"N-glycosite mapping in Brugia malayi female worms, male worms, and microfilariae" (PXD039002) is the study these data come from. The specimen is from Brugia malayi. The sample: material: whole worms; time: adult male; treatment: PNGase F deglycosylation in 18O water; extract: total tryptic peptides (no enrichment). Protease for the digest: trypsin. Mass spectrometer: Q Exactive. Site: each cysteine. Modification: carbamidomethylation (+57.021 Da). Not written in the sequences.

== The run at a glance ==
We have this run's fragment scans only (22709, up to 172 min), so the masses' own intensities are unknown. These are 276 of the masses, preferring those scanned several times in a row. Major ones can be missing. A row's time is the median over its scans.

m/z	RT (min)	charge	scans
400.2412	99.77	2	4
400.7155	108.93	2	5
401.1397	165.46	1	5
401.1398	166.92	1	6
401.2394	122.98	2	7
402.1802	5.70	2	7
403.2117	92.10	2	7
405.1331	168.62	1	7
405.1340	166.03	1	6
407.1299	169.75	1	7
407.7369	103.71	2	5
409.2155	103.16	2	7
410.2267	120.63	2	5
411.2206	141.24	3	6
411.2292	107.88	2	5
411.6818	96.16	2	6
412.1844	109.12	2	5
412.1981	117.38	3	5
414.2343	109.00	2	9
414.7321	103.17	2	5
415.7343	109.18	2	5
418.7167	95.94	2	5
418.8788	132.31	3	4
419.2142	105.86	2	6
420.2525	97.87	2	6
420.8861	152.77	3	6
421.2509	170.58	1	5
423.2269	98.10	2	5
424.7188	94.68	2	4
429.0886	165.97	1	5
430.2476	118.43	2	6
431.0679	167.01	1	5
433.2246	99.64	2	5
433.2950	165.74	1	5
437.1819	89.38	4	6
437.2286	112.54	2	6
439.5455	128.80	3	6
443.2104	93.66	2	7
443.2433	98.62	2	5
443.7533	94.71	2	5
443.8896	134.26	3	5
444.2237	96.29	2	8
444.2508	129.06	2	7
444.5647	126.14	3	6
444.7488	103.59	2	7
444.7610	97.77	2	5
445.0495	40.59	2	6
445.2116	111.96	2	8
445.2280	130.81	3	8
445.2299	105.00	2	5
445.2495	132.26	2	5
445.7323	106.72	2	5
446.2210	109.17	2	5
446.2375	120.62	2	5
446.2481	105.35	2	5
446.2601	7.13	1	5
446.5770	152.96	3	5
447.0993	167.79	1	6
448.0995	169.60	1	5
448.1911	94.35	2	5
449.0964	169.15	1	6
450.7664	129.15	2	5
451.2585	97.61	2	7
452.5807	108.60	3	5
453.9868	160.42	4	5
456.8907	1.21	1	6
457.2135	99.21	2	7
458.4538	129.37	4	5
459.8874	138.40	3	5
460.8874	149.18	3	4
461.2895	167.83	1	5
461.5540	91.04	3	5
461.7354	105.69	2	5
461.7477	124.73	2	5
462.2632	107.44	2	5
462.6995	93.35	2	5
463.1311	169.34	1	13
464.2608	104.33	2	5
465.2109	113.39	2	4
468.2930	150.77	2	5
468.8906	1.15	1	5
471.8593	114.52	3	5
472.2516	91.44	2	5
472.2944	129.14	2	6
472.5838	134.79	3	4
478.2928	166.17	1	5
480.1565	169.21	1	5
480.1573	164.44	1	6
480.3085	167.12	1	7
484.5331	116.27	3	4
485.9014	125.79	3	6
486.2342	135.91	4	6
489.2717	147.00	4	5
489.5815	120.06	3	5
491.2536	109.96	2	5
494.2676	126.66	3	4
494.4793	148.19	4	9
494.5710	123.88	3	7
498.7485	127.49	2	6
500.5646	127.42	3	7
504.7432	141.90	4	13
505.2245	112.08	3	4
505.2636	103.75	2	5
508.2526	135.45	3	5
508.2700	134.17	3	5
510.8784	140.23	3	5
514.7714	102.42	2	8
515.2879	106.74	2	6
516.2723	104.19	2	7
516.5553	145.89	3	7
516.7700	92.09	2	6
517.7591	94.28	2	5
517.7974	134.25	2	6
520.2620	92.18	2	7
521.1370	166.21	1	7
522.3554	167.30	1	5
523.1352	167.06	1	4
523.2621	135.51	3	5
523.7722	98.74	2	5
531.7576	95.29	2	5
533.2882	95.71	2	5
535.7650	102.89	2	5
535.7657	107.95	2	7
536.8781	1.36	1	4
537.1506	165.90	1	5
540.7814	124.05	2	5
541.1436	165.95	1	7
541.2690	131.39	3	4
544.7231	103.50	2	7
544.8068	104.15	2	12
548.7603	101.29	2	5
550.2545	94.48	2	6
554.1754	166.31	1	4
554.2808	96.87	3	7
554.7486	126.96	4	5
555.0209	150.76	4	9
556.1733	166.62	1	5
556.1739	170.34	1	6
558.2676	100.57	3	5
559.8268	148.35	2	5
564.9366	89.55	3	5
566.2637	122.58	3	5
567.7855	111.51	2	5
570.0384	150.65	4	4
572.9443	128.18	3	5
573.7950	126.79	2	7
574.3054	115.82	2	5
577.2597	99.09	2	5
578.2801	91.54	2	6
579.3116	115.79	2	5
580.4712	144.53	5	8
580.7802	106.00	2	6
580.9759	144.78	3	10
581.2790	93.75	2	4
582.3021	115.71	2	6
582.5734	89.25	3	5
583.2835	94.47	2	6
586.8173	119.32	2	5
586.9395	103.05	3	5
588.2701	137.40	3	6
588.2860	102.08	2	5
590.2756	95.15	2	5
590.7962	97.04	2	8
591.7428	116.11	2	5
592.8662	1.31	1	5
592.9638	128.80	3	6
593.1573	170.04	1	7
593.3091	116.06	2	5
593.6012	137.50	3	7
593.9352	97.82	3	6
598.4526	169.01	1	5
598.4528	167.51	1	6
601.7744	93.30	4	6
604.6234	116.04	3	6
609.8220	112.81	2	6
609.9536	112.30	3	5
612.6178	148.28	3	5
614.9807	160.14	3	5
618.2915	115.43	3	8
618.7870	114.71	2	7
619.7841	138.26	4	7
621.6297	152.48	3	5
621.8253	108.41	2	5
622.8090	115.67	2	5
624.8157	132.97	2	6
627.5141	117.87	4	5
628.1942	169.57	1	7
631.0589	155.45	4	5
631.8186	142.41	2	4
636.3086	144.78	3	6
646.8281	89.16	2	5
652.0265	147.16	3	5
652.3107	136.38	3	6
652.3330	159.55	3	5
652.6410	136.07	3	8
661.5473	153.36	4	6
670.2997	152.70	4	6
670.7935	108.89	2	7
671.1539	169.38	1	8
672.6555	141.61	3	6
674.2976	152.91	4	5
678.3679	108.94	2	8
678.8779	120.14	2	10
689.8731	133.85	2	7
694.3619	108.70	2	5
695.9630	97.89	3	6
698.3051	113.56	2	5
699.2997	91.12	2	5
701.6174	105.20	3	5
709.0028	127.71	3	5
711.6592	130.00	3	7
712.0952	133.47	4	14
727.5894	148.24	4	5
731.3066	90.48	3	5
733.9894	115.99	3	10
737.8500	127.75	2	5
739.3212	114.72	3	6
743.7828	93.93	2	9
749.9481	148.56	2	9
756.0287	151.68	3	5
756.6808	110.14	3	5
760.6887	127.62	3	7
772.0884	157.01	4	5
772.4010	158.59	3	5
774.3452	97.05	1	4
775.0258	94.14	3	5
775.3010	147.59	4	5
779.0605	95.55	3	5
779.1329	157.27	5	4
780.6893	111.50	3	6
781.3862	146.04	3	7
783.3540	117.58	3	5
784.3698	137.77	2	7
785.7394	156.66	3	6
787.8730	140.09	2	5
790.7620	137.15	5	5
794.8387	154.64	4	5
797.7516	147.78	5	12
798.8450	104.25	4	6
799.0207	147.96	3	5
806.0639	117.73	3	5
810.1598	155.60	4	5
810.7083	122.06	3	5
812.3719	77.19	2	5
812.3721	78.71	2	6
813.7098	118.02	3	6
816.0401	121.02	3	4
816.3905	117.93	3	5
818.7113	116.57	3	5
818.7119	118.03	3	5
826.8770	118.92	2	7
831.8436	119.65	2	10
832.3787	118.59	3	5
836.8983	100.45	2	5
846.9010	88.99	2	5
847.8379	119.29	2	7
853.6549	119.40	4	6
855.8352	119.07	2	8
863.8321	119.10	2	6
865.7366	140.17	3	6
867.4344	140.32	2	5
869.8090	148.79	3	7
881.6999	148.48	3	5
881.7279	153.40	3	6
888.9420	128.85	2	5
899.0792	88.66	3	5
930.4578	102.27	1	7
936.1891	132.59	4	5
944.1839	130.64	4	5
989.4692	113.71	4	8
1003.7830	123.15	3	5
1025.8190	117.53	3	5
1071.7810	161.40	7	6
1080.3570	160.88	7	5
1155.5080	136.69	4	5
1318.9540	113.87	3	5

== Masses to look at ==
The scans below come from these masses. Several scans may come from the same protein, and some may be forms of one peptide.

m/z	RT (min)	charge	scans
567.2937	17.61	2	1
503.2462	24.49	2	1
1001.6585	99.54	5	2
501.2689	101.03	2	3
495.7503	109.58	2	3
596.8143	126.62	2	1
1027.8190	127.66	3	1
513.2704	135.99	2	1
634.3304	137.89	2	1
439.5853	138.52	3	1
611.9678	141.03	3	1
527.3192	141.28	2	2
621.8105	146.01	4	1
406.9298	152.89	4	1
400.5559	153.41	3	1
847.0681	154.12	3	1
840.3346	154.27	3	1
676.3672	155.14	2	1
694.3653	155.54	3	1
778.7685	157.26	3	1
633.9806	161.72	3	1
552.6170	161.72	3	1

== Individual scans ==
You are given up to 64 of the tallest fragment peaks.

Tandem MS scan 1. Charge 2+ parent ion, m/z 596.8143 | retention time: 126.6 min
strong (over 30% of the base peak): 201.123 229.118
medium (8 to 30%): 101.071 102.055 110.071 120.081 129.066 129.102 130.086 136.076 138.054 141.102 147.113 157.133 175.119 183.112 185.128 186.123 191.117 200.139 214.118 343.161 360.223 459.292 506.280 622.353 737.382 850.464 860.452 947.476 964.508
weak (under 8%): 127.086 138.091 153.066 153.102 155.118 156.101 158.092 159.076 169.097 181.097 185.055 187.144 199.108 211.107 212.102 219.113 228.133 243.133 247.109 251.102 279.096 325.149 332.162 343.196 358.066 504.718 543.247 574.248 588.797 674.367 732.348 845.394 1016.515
Ion assignments: 147.113 y1+ +K, 360.223 y3+ +NV, 459.292 y4+ +V, 622.353 y5+ +Y, 737.382 y6+ +D, 850.464 y7+ +L, 964.508 y8+ +N, 229.118 b2+ +DL, 343.161 b3+ +N, 129.102 y1-H2O+, 130.086 y1-NH3+, 343.196 y3-NH3+, 947.476 y8-NH3+, 211.107 b2-H2O+, 325.149 b3-H2O+, 201.123 a2+, 186.123 int VN-CO, 200.139 int LN-CO, 214.118 int VN, 228.133 int LN, 251.102 int DY-CO, 279.096 int DY, 136.076 Imm-Y
Possible identities:
1. DLNLDYVNVK: 0.99

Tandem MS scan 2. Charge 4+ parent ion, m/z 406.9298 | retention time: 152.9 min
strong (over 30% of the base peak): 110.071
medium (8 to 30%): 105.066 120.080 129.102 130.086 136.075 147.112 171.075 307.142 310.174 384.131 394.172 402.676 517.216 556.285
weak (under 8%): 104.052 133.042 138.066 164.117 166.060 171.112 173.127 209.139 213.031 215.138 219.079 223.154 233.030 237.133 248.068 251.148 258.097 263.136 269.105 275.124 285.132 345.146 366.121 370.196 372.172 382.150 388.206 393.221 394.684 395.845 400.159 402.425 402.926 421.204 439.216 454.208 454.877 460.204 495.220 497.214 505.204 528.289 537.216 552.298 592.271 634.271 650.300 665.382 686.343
Ion assignments: 147.112 y1+ +K, 307.142 y2+ +C, 394.172 y3+ +S, 495.220 y4+ +T, 592.271 y5+ +P, 384.131 b3+ +DMH, 497.214 b4+ +I, 634.271 b5+ +H, 517.216 b8++ +HFD, 345.146 b8+++, 129.102 y1-H2O+, 130.086 y1-NH3+, 366.121 b3-H2O+, 219.079 a2+, 402.425 precursor-H2O++++, 223.154 int HI-CO, 248.068 int SC, 251.148 int HI, 269.105 int MH, 275.124 int HH, 285.132 int HF, 388.206 int HIH, 400.159 int HFD, 537.216 int HHFD, 104.052 Imm-M, 110.071 Imm-H, 120.080 Imm-F, 133.042 Imm-C(cam), 402.676 precursor-H2O++++ iso1, 402.926 precursor-H2O++++ iso2
Possible identities:
1. DMHIHHFDPTSCK: 0.99
Probably co-isolated: HVVGYILEYK (3+), giving 237.133 b2+, 310.174 y2+, 393.221 b4+, 439.216 y3+, 552.298 y4+, 556.285 b5+, 665.382 y5+

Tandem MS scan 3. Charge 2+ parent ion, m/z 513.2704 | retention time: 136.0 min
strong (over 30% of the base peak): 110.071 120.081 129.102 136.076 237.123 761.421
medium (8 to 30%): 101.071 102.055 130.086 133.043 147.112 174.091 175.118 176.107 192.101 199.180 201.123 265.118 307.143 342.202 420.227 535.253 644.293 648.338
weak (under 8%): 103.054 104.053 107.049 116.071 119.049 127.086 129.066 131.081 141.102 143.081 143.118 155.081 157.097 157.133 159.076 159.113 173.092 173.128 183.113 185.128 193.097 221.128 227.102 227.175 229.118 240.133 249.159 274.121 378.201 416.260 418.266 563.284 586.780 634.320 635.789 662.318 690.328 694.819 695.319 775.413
Ion assignments: 147.112 y1+ +K, 307.143 y2+ +C, 420.227 y3+ +L, 535.253 y4+ +D, 648.338 y5+ +L, 761.421 y6+ +L, 265.118 b2+ +TY, 378.201 b3+ +L, 129.102 y1-H2O+, 130.086 y1-NH3+, 237.123 a2+, 199.180 int LL-CO, 201.123 int LD-CO, 227.175 int LL, 229.118 int LD, 274.121 int LC, 342.202 int LLD, 133.043 Imm-C(cam), 136.076 Imm-Y
Possible identities:
1. TYLLDLCK: 0.99

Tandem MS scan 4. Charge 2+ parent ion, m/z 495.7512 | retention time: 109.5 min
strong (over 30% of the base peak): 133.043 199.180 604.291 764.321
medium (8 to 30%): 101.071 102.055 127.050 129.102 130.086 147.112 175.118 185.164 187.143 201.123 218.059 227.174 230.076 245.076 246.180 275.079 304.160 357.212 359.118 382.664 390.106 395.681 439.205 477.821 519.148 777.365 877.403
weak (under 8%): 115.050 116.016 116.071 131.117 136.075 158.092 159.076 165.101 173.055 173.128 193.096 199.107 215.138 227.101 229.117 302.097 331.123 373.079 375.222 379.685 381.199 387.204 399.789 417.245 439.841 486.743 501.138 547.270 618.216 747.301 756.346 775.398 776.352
Ion assignments: 147.112 y1+ +K, 246.180 y2+ +V, 375.222 y3+ +E, 547.270 y5+ +GD, 604.291 y6+ +G, 764.321 y7+ +C, 382.664 y7++, 877.403 y8+ +L, 439.205 y8++, 227.174 b2+ +LL, 387.204 b3+ +C, 129.102 y1-H2O+, 130.086 y1-NH3+, 357.212 y3-H2O+, 747.301 y7-NH3+, 199.180 a2+, 486.743 precursor-H2O++, 115.050 int GG, 173.055 int GD, 201.123 int EV-CO, 218.059 int CG, 229.117 int EV, 230.076 int GGD, 245.076 int DE, 275.079 int CGG, 302.097 int GDE, 359.118 int GGDE, 390.106 int CGGD, 102.055 Imm-E, 133.043 Imm-C(cam)
Possible identities:
1. LLCGGDEVK: 0.99

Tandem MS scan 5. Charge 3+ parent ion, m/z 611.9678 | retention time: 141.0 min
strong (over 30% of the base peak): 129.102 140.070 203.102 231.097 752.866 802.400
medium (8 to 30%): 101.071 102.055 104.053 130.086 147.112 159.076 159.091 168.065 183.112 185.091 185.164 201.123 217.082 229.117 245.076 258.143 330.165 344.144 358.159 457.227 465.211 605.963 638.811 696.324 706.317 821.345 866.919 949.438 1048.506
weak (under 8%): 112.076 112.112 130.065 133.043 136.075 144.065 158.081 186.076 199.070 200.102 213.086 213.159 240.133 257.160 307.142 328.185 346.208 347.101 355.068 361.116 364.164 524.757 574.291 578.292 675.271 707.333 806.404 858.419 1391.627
Ion assignments: 147.112 y1+ +K, 346.208 y3+ +AQ, 706.317 y6+ +ACE, 821.345 y7+ +D, 949.438 y8+ +K, 1048.506 y9+ +V, 524.757 y9++, 574.291 y10++ +V, 638.811 y11++ +E, 696.324 y12++ +D, 752.866 y13++ +I, 802.400 y14++ +V, 866.919 y15++ +E, 231.097 b2+ +TE, 330.165 b3+ +V, 129.102 y1-H2O+, 130.086 y1-NH3+, 257.160 y2-H2O+, 258.143 y2-NH3+, 213.086 b2-H2O+, 203.102 a2+, 605.963 precursor-H2O+++, 185.164 int VI-CO, 200.102 int AQ, 201.123 int EV-CO, 213.159 int VI, 217.082 int DE-CO, 229.117 int EV, 245.076 int DE, 328.185 int VID, 344.144 int DEV, 347.101 int DAC, 358.159 int IDE, 361.116 int ACE, 457.227 int EVID, 101.071 Imm-Q, 102.055 Imm-E, 133.043 Imm-C(cam)
Possible identities:
1. TEVIDEVVKDACEAQK: 0.99
Probably co-isolated: MTDDGTSWMVEITGCK (3+), giving 307.142 y2+, 364.164 y3+, 465.211 y4+, 578.292 y5+, 707.333 y6+, 806.404 y7+

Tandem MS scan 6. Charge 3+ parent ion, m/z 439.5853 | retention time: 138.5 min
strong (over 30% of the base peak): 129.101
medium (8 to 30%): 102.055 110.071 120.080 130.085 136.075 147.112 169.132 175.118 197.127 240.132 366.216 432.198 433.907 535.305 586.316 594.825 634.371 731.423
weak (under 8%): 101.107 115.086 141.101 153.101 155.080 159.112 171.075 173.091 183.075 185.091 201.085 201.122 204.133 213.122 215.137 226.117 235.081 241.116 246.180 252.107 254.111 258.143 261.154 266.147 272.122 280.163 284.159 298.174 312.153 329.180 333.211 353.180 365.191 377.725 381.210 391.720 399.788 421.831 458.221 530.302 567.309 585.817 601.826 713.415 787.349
Ion assignments: 147.112 y1+ +K, 246.180 y2+ +V, 333.211 y3+ +S, 535.305 y5+ +TT, 634.371 y6+ +V, 731.423 y7+ +P, 366.216 y7++, 530.302 y10++ +AEK, 594.825 y11++ +E, 258.143 b2+ +KE, 329.180 b3+ +A, 458.221 b4+ +E, 586.316 b5+ +K, 391.720 b7++ +PV, 585.817 b11++, 129.101 y1-H2O+, 130.085 y1-NH3+, 713.415 y7-H2O+, 240.132 b2-H2O+, 241.116 b2-NH3+, 312.153 b3-NH3+, 101.107 a1+, 433.907 precursor-NH3+++, 280.163 int PVT-H2O, 298.174 int PVT, 102.055 Imm-E
Possible identities:
1. KEAEKPVTTSVK: 0.99

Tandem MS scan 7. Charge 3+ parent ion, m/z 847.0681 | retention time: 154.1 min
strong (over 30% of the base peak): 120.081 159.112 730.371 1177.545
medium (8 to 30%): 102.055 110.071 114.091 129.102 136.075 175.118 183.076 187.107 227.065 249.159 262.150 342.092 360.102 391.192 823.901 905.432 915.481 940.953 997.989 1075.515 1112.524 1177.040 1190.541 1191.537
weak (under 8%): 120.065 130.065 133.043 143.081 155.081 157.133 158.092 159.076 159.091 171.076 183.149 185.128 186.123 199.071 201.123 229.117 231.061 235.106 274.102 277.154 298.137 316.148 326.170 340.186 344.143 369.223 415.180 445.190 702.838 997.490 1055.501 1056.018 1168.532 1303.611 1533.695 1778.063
Ion assignments: 175.118 y1+ +R, 262.150 y2+ +S, 391.192 y3+ +E, 730.371 y6+ +PIE, 915.481 y8+ +GK, 1075.515 y9+ +C, 1190.541 y10+ +D, 1303.611 y11+ +I, 702.838 y12++ +T, 823.901 y14++ +LE, 905.432 y15++ +Y, 940.953 y16++ +A, 997.490 y17++ +L, 1112.524 y19++ +DD, 1177.040 y20++ +E, 187.107 b2+ +SV, 316.148 b3+ +E, 158.092 y1-NH3+, 1168.532 y20-NH3++, 298.137 b3-H2O+, 159.112 a2+, 157.133 int LA-CO, 185.128 int LA, 186.123 int GK, 201.123 int VE-CO, 229.117 int VE, 231.061 int DD, 235.106 int AY, 249.159 int YL-CO, 277.154 int YL, 340.186 int PIE, 342.092 int EDD-H2O, 344.143 int VED, 360.102 int EDD, 415.180 int DDLA, 102.055 Imm-E, 133.043 Imm-C(cam), 136.075 Imm-Y, 997.989 y17++ iso1, 1177.545 y20++ iso1, 1191.537 y10+ iso1
Possible identities:
1. SVEDDLAYLETIDCGKPIEESR: 0.99

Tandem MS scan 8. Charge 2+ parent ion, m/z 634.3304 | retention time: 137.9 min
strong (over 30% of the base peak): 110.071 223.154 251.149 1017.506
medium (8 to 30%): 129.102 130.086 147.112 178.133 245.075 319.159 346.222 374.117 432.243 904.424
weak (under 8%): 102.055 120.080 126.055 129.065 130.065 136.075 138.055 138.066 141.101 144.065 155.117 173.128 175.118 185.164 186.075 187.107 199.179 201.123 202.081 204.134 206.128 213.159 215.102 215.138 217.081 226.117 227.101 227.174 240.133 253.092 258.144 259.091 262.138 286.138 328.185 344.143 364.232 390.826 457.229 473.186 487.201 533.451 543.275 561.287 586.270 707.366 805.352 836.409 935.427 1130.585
Ion assignments: 147.112 y1+ +K, 262.138 y2+ +D, 319.159 y3+ +G, 432.243 y4+ +I, 561.287 y5+ +E, 805.352 y7+ +DE, 904.424 y8+ +V, 1017.506 y9+ +I, 1130.585 y10+ +I, 251.149 b2+ +HI, 364.232 b3+ +I, 707.366 b6+ +VDE, 836.409 b7+ +E, 129.102 y1-H2O+, 130.086 y1-NH3+, 543.275 y5-H2O+, 346.222 b3-H2O+, 223.154 a2+, 185.164 int IV-CO, 187.107 int VD-CO, 199.179 int II-CO, 213.159 int IV, 215.102 int VD, 217.081 int DE-CO, 227.174 int II, 245.075 int DE, 259.091 int EE, 286.138 int IGD, 328.185 int IVD, 344.143 int VDE, 374.117 int DEE, 457.229 int IVDE, 473.186 int VDEE, 487.201 int DEEI, 102.055 Imm-E, 110.071 Imm-H
Possible identities:
1. HIIVDEEIGDK: 0.99

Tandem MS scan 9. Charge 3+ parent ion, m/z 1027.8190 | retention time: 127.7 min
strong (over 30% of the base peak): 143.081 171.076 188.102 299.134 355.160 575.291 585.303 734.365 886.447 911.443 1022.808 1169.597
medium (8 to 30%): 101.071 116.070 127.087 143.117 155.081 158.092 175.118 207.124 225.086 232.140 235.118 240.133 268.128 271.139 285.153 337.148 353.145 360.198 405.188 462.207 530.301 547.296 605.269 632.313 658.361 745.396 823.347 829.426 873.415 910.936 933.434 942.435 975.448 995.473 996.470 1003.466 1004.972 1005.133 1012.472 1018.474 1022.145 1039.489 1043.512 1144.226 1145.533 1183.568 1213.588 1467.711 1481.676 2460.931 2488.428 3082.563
Ion assignments: -
Possible identities: no confident match

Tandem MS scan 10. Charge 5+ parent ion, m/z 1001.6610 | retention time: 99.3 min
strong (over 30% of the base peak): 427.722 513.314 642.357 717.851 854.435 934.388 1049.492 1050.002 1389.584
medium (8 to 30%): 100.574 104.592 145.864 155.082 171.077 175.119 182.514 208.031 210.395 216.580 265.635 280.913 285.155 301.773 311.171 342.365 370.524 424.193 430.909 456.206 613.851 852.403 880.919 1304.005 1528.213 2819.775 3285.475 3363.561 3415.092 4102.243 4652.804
Ion assignments: -
Possible identities: unassigned

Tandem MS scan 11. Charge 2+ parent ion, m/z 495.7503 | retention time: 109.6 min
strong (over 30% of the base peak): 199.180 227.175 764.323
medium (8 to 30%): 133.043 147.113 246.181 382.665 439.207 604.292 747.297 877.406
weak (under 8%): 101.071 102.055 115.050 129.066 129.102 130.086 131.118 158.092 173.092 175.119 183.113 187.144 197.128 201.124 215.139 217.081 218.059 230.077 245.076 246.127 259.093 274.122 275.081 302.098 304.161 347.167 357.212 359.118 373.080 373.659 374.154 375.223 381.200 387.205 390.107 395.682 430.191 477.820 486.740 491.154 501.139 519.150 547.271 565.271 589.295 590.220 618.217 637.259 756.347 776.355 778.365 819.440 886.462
Same precursor as scan 4 and at about the same time. Shared peaks include scan 4's y2+, y3+, y5+, y6+, y7+, y7++, y8+ and y8++.
Ion assignments: 147.113 y1+ +K, 246.181 y2+ +V, 375.223 y3+ +E, 547.271 y5+ +GD, 604.292 y6+ +G, 764.323 y7+ +C, 382.665 y7++, 877.406 y8+ +L, 439.207 y8++, 227.175 b2+ +LL, 387.205 b3+ +C, 129.102 y1-H2O+, 130.086 y1-NH3+, 357.212 y3-H2O+, 747.297 y7-NH3+, 373.659 y7-H2O++, 374.154 y7-NH3++, 199.180 a2+, 486.740 precursor-H2O++, 115.050 int GG, 217.081 int DE-CO, 218.059 int CG, 230.077 int GGD, 245.076 int DE, 246.127 int LC-CO, 274.122 int LC, 275.081 int CGG, 302.098 int GDE, 359.118 int GGDE, 390.107 int CGGD, 102.055 Imm-E, 133.043 Imm-C(cam)
Possible identities:
1. LLCGGDEVK: 0.99

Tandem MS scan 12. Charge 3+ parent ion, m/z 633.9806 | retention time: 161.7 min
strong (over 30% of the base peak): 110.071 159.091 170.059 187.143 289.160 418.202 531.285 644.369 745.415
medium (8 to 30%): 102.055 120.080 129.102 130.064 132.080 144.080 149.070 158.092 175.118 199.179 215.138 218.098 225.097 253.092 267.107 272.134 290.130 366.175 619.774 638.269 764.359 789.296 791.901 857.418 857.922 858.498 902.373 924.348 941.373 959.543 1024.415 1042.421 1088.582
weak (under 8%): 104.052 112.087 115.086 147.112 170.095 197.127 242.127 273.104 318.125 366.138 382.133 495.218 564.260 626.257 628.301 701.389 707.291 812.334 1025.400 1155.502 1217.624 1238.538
Ion assignments: 175.118 y1+ +R, 289.160 y2+ +N, 418.202 y3+ +E, 531.285 y4+ +L, 644.369 y5+ +L, 745.415 y6+ +T, 858.498 y7+ +L, 959.543 y8+ +T, 1088.582 y9+ +E, 1217.624 y10+ +E, 791.901 y13++ +LDH, 857.418 y14++ +M, 318.125 b2+ +WM, 812.334 b6+, 941.373 b7+ +E, 1042.421 b8+ +T, 1155.502 b9+ +L, 158.092 y1-NH3+, 272.134 y2-NH3+, 1024.415 b8-H2O+, 1238.538 b10-H2O+, 619.774 b10-H2O++, 290.130 a2+, 628.301 precursor-NH3+++, 187.143 int TL-CO, 197.127 int TL-H2O, 215.138 int TL, 225.097 int DH-CO, 253.092 int DH, 267.107 int HE, 366.175 int LDH, 382.133 int DHE, 495.218 int LDHE, 102.055 Imm-E, 104.052 Imm-M, 110.071 Imm-H, 112.087 Imm-R-NH3, 159.091 Imm-W, 857.922 y14++ iso1
Possible identities:
1. WMLDHEETLTLLENR: 0.99

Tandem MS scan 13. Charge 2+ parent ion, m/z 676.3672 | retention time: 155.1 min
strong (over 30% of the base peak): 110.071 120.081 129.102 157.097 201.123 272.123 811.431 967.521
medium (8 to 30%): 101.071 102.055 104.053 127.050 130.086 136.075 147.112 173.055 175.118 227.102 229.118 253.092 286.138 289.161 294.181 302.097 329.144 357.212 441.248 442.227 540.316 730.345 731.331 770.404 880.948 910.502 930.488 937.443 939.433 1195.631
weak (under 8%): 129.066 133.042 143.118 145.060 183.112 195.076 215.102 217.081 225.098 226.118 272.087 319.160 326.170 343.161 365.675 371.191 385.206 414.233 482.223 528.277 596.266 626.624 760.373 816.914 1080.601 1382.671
Ion assignments: 147.112 y1+ +K, 294.181 y2+ +F, 441.248 y3+ +F, 540.316 y4+ +V, 811.431 y7+ +GDV, 910.502 y8+ +V, 967.521 y9+ +G, 1080.601 y10+ +I, 1195.631 y11+ +D, 157.097 b2+ +GV, 272.123 b3+ +D, 385.206 b4+ +I, 442.227 b5+ +G, 130.086 y1-NH3+, 129.102 a2+, 357.212 a4+, 414.233 a5+, 145.060 int GD-CO, 173.055 int GD, 201.123 int DI-CO, 215.102 int VD, 229.118 int DI, 286.138 int DIG, 329.144 int GVGD, 371.191 int VGDV, 120.081 Imm-F
Possible identities:
1. GVDIGVGDVVFFK: 0.99

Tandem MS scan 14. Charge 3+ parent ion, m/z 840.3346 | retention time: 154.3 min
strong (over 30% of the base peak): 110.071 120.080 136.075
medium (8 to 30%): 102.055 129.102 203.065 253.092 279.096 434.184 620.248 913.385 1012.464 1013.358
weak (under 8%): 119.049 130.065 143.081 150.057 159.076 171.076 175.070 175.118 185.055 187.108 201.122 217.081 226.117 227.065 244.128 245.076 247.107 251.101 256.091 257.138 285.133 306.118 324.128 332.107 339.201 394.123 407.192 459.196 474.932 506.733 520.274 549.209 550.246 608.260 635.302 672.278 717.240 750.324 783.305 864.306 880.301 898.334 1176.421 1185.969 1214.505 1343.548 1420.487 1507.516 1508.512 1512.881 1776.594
Ion assignments: 150.057 y1+ +M, 434.184 y3+ +HF, 549.209 y4+ +D, 620.248 y5+ +A, 783.305 y6+ +Y, 898.334 y7+ +D, 1013.358 y8+ +D, 1176.421 y9+ +Y, 1420.487 y11+ +DE, 1507.516 y12+ +S, 244.128 b2+ +KD, 520.274 b4+ +LY, 635.302 b5+ +D, 750.324 b6+ +D, 913.385 b7+ +Y, 1012.464 b8+ +V, 506.733 b8++, 550.246 b9++ +S, 1214.505 b10+ +D, 1343.548 b11+ +E, 672.278 b11++, 226.117 b2-H2O+, 339.201 b3-H2O+, 175.070 int SD-CO, 185.055 int SD-H2O, 187.108 int VS, 203.065 int SD, 217.081 int DE-CO, 227.065 int DE-H2O, 245.076 int DE, 251.101 int YD-CO, 253.092 int DH, 257.138 int HF-CO, 279.096 int YD, 285.133 int HF, 324.128 int ADH, 332.107 int SDE, 394.123 int YDD, 102.055 Imm-E, 110.071 Imm-H, 120.080 Imm-F, 136.075 Imm-Y, 1508.512 y12+ iso1
Possible identities:
1. KDLYDDYVSDEYDDYADHFM: 0.99

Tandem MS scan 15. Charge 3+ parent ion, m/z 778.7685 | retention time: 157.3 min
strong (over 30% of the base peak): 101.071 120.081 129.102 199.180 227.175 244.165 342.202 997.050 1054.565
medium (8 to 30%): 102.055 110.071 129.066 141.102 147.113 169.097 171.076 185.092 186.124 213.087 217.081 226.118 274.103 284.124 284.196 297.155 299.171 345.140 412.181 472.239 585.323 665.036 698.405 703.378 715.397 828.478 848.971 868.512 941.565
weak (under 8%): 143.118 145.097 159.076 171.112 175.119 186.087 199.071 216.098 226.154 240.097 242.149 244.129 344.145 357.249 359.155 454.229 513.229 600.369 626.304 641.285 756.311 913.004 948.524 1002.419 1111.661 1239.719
Ion assignments: 147.113 y1+ +K, 244.165 y2+ +P, 357.249 y3+ +L, 600.369 y5+ +DK, 715.397 y6+ +D, 828.478 y7+ +L, 941.565 y8+ +L, 1111.661 y10+ +GI, 1239.719 y11+ +Q, 848.971 y15++, 913.004 y16++ +Q, 948.524 y17++ +A, 997.050 y18++ +P, 665.036 y18+++, 1054.565 y19++ +D, 703.378 y19+++, 227.175 b2+ +II, 342.202 b3+ +D, 129.102 y1-H2O+, 226.154 y2-H2O+, 199.180 a2+, 141.102 int PA-CO, 143.118 int GI-CO, 169.097 int PA, 171.112 int GI, 185.092 int DP-CO, 186.087 int QG, 199.071 int SE-H2O, 213.087 int DP, 216.098 int QS, 217.081 int SE, 242.149 int QI, 244.129 int DK, 284.124 int DPA, 284.196 int GIL, 297.155 int PAQ, 299.171 int IQG, 344.145 int LDD, 345.140 int QSE, 359.155 int DDK, 412.181 int DPAQ, 472.239 int LDDK, 513.229 int PAQSE, 641.285 int PAQSEQ, 101.071 Imm-Q, 102.055 Imm-E
Possible identities:
1. IIDPAQSEQIQGILLDDKLPK: 0.99

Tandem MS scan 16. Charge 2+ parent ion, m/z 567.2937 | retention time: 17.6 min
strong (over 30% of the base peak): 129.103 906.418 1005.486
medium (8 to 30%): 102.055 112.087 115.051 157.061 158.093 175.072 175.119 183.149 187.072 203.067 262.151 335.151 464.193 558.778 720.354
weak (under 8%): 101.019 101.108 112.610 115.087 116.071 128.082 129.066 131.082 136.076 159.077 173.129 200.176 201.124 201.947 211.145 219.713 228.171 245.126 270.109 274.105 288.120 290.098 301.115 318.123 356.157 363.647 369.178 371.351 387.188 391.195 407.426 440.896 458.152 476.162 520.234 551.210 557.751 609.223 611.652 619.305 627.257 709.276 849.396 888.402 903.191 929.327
Ion assignments: 175.119 y1+ +R, 262.151 y2+ +S, 391.195 y3+ +E, 520.234 y4+ +E, 619.305 y5+ +V, 720.354 y6+ +T, 849.396 y7+ +E, 906.418 y8+ +G, 1005.486 y9+ +V, 228.171 b2+ +KV, 158.093 y1-NH3+, 245.126 y2-NH3+, 888.402 y8-H2O+, 211.145 b2-NH3+, 101.108 a1+, 200.176 a2+, 558.778 precursor-NH3++, 270.109 int GET-H2O, 288.120 int GET, 387.188 int VGET, 102.055 Imm-E, 112.087 Imm-R-NH3
Possible identities:
1. KVGETVEESR: 0.99

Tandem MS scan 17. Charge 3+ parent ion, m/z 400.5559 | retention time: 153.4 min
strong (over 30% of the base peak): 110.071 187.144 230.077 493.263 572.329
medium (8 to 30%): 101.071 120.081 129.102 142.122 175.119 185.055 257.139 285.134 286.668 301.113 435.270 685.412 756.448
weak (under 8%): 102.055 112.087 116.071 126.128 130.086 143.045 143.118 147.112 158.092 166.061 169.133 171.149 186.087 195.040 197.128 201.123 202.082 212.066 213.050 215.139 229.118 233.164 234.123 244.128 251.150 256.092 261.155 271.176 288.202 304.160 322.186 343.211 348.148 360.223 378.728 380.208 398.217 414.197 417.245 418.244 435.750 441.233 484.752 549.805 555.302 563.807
Ion assignments: 175.119 y1+ +R, 288.202 y2+ +I, 435.270 y3+ +F, 572.329 y4+ +H, 286.668 y4++, 685.412 y5+ +L, 343.211 y5++, 756.448 y6+ +A, 378.728 y6++, 435.750 y7++ +N, 493.263 y8++ +D, 549.805 y9++ +I, 215.139 b2+ +TI, 158.092 y1-NH3+, 271.176 y2-NH3+, 418.244 y3-NH3+, 555.302 y4-NH3+, 484.752 y8-NH3++, 197.128 b2-H2O+, 187.144 a2+, 186.087 int NA, 201.123 int ID-CO, 202.082 int DN-CO, 229.118 int ID, 230.077 int DN, 251.150 int LH, 257.139 int HF-CO, 285.134 int HF, 301.113 int DNA, 322.186 int ALH, 398.217 int LHF, 414.197 int IDNA, 110.071 Imm-H, 112.087 Imm-R-NH3, 120.081 Imm-F
Possible identities:
1. TIDNALHFIR: 0.99

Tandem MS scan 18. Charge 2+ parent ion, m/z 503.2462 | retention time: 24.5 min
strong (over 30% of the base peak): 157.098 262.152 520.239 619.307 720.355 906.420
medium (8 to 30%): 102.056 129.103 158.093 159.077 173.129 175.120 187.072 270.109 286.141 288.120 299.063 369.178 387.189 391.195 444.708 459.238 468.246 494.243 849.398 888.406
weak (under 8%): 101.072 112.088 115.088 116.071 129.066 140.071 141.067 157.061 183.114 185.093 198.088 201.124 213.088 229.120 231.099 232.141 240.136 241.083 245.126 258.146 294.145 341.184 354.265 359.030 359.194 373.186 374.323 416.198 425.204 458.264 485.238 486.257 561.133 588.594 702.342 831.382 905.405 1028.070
Compared with scan 16, the neutral mass is about 128.09 Da lighter. Recurring here: scan 16's y1+, y2+, y3+, y4+, y5+, y6+, y7+ and y8+.
Ion assignments: 175.120 y1+ +R, 262.152 y2+ +S, 391.195 y3+ +E, 520.239 y4+ +E, 619.307 y5+ +V, 720.355 y6+ +T, 849.398 y7+ +E, 425.204 y7++, 906.420 y8+ +G, 157.098 b2+ +VG, 286.141 b3+ +E, 387.189 b4+ +T, 486.257 b5+ +V, 831.382 b8+ +EES, 158.093 y1-NH3+, 245.126 y2-NH3+, 373.186 y3-H2O+, 702.342 y6-H2O+, 416.198 y7-H2O++, 888.406 y8-H2O+, 444.708 y8-H2O++, 369.178 b4-H2O+, 468.246 b5-H2O+, 129.103 a2+, 258.146 a3+, 359.194 a4+, 458.264 a5+, 494.243 precursor-H2O++, 159.077 int GE-CO, 173.129 int TV-CO, 183.114 int TV-H2O, 187.072 int GE, 201.124 int TV, 213.088 int ET-H2O, 229.120 int VE, 231.099 int ET, 270.109 int GET-H2O, 288.120 int GET, 102.056 Imm-E, 112.088 Imm-R-NH3
Possible identities:
1. VGETVEESR: 0.99

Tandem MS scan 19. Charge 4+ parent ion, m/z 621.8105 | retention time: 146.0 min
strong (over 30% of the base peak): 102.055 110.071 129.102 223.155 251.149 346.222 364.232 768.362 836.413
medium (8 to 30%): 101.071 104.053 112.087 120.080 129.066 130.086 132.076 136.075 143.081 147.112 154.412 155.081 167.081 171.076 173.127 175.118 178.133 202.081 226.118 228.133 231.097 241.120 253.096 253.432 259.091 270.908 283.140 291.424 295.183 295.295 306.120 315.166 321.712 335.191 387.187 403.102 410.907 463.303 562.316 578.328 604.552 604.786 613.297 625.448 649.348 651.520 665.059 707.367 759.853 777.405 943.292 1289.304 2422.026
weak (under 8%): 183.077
Compared with scan 8, the neutral mass is about 1216.57 Da heavier. The peaks in common include scan 8's b2+, b3+, b6+, b7+ and y1+.
Ion assignments: 147.112 y1+ +K, 335.191 y3+ +ST, 562.316 y5+ +LN, 649.348 y6+ +S, 777.405 y7+ +Q, 768.362 y14++, 251.149 b2+ +HI, 364.232 b3+ +I, 463.303 b4+ +V, 578.328 b5+ +D, 707.367 b6+ +E, 836.413 b7+ +E, 129.102 y1-H2O+, 130.086 y1-NH3+, 759.853 y14-NH3++, 346.222 b3-H2O+, 223.155 a2+, 202.081 int NS, 228.133 int LN, 231.097 int EE-CO, 259.091 int EE, 315.166 int SLN, 101.071 Imm-Q, 102.055 Imm-E, 110.071 Imm-H
Possible identities:
1. HIIVDEEIGDKSEQNQSLNSTK: 0.99

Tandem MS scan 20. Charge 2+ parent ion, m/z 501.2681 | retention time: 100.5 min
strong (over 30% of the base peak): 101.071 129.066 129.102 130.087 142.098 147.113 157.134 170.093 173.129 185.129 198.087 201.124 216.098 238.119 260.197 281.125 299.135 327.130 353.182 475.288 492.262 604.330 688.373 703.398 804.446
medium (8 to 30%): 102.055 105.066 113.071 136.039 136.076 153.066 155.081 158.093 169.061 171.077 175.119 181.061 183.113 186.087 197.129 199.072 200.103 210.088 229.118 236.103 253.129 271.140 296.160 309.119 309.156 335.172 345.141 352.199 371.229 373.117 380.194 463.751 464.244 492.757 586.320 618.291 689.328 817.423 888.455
Ion assignments: -
Possible identities: no reliable match

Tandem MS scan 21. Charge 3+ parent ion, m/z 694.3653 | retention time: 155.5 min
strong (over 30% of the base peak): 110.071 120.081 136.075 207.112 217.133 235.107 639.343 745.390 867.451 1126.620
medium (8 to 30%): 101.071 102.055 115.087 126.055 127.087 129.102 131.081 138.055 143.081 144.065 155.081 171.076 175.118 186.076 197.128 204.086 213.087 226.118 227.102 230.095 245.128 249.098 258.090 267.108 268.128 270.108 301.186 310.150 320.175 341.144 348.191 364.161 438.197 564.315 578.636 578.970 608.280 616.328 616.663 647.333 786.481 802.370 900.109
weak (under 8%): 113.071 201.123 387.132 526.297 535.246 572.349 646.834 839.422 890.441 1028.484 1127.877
Ion assignments: 175.118 y1+ +R, 572.349 y5+, 786.481 y7+ +LT, 1126.620 y10+ +PQD, 745.390 y13++ +PEH, 867.451 y15++ +PF, 578.636 y15+++, 616.328 y16+++ +L, 235.107 b2+ +AY, 348.191 b3+ +L, 207.112 a2+, 201.123 int TV, 217.133 int PF-CO, 226.118 int PQ, 227.102 int PE, 245.128 int PF, 249.098 int EH-H2O, 267.108 int EH, 341.144 int PQD, 364.161 int PEH, 608.280 int PFPEH, 101.071 Imm-Q, 102.055 Imm-E, 110.071 Imm-H, 120.081 Imm-F, 136.075 Imm-Y, 578.970 y15+++ iso1, 616.663 y16+++ iso1
Possible identities:
1. AYLPFPEHPQDLTVNAIR: 0.90

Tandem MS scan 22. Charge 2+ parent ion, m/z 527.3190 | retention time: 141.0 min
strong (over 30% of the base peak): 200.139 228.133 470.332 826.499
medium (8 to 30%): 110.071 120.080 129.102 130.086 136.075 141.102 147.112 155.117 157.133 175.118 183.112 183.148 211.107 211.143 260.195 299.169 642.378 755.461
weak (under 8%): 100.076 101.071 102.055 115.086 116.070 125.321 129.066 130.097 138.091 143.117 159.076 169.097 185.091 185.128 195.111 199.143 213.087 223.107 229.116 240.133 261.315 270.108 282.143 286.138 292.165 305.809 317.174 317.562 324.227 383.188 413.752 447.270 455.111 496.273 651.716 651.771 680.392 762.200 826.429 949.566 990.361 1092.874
Ion assignments: 147.112 y1+ +K, 260.195 y2+ +L, 470.332 y4+ +PL, 642.378 y6+ +GD, 755.461 y7+ +I, 826.499 y8+ +A, 413.752 y8++, 228.133 b2+ +NL, 299.169 b3+ +A, 129.102 y1-H2O+, 130.086 y1-NH3+, 211.107 b2-NH3+, 282.143 b3-NH3+, 200.139 a2+, 157.133 int LA-CO, 183.148 int PL-CO, 185.091 int DP-CO, 185.128 int LA, 211.143 int PL, 213.087 int DP, 270.108 int GDP, 286.138 int IGD, 324.227 int PLL, 383.188 int IGDP
Possible identities:
1. NLAIGDPLLK: 0.99

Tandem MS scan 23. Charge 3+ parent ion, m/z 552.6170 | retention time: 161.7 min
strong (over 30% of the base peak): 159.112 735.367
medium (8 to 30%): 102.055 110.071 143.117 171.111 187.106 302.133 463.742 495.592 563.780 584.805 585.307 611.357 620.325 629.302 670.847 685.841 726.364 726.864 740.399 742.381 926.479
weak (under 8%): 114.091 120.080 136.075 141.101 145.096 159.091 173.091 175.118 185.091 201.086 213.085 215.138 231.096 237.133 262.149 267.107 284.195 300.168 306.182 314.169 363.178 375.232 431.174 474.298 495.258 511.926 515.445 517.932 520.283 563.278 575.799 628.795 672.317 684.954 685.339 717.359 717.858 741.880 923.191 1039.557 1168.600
Ion assignments: 175.118 y1+ +R, 262.149 y2+ +S, 375.232 y3+ +L, 474.298 y4+ +V, 611.357 y5+ +H, 306.182 y5++, 740.399 y6+ +E, 926.479 y7+ +W, 463.742 y7++, 1039.557 y8+ +L, 520.283 y8++, 1168.600 y9+ +E, 584.805 y9++, 620.325 y10++ +A, 670.847 y11++ +T, 735.367 y12++ +E, 187.106 b2+ +SV, 575.799 y9-H2O++, 726.364 y12-H2O++, 159.112 a2+, 145.096 int TA-CO, 173.091 int TA, 201.086 int AE, 213.085 int ET-H2O, 231.096 int ET, 237.133 int HV, 267.107 int EH, 300.168 int LW, 302.133 int ETA, 314.169 int AEL, 431.174 int ETAE, 102.055 Imm-E, 110.071 Imm-H, 159.091 Imm-W, 585.307 y9++ iso1, 726.864 y12-H2O++ iso1
Possible identities:
1. SVETAELWEHVLSR: 0.99

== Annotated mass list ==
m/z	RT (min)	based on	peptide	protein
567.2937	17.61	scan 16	KVGETVEESR	Bma-cct-4
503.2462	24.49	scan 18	VGETVEESR	Bma-cct-4
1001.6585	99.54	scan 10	no label	-
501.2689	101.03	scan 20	no label	-
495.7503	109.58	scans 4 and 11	LLCGGDEVK	Bma-alh-11
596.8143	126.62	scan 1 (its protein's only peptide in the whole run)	DLNLDYVNVK	Bma-gsr-1 (rests on one peptide)
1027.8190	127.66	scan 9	no label	-
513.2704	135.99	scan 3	TYLLDLCK	Bma-cct-4
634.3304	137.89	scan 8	HIIVDEEIGDK	Bma-eif-3.J
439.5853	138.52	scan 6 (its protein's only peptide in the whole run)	KEAEKPVTTSVK	bma-hpo-18 (rests on one peptide)
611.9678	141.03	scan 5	TEVIDEVVKDACEAQK	Bma-alh-11
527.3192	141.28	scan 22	NLAIGDPLLK	Bma-alh-11
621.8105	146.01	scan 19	HIIVDEEIGDKSEQNQSLNSTK	Bma-eif-3.J
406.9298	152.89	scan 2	DMHIHHFDPTSCK	Bm2376 (A0A0H5S420)
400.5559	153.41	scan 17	TIDNALHFIR	Bma-alh-11
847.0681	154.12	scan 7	SVEDDLAYLETIDCGKPIEESR	Bma-alh-11
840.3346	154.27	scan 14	KDLYDDYVSDEYDDYADHFM	Bma-eif-3.J
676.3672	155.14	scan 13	GVDIGVGDVVFFK	Bma-alh-11
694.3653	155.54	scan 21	AYLPFPEHPQDLTVNAIR	Bm2376 (A0A0H5S420)
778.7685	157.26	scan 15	IIDPAQSEQIQGILLDDKLPK	Bma-cah-3
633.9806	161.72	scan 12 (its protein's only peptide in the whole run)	WMLDHEETLTLLENR	NADH dehydrogenase [ubiquinone] 1 alpha subcomplex subunit 12 (A0A0J9XPV1) (rests on one peptide)
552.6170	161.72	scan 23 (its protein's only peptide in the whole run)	SVETAELWEHVLSR	bma-emc-2 (rests on one peptide)

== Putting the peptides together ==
- Scans 2 and 21: 2 peptides of Bm2376 (Bm2376, A0A0H5S420). These scans cover residues 194-206 and 270-287 of its 1477 residues.
- Scans 3, 16 and 18: 3 peptides of T-complex protein 1 subunit delta (Bma-cct-4, A0A1I9G4C8). These scans cover residues 208-217 and 277-284 of its 536 residues.
- Scans 4, 5, 7, 11, 13, 17 and 22: 6 peptides of Aldedh domain-containing protein (Bma-alh-11, A0A4E9F583). These scans cover residues 5-17, 209-218, 249-264, 287-308, 517-526 and 556-564 of its 697 residues.
- Scans 8, 14 and 19: 3 peptides of BMA-EIF-3.J (Bma-eif-3.J, A0A0H5SIV7). These scans cover residues 21-42 and 193-212 of its 212 residues.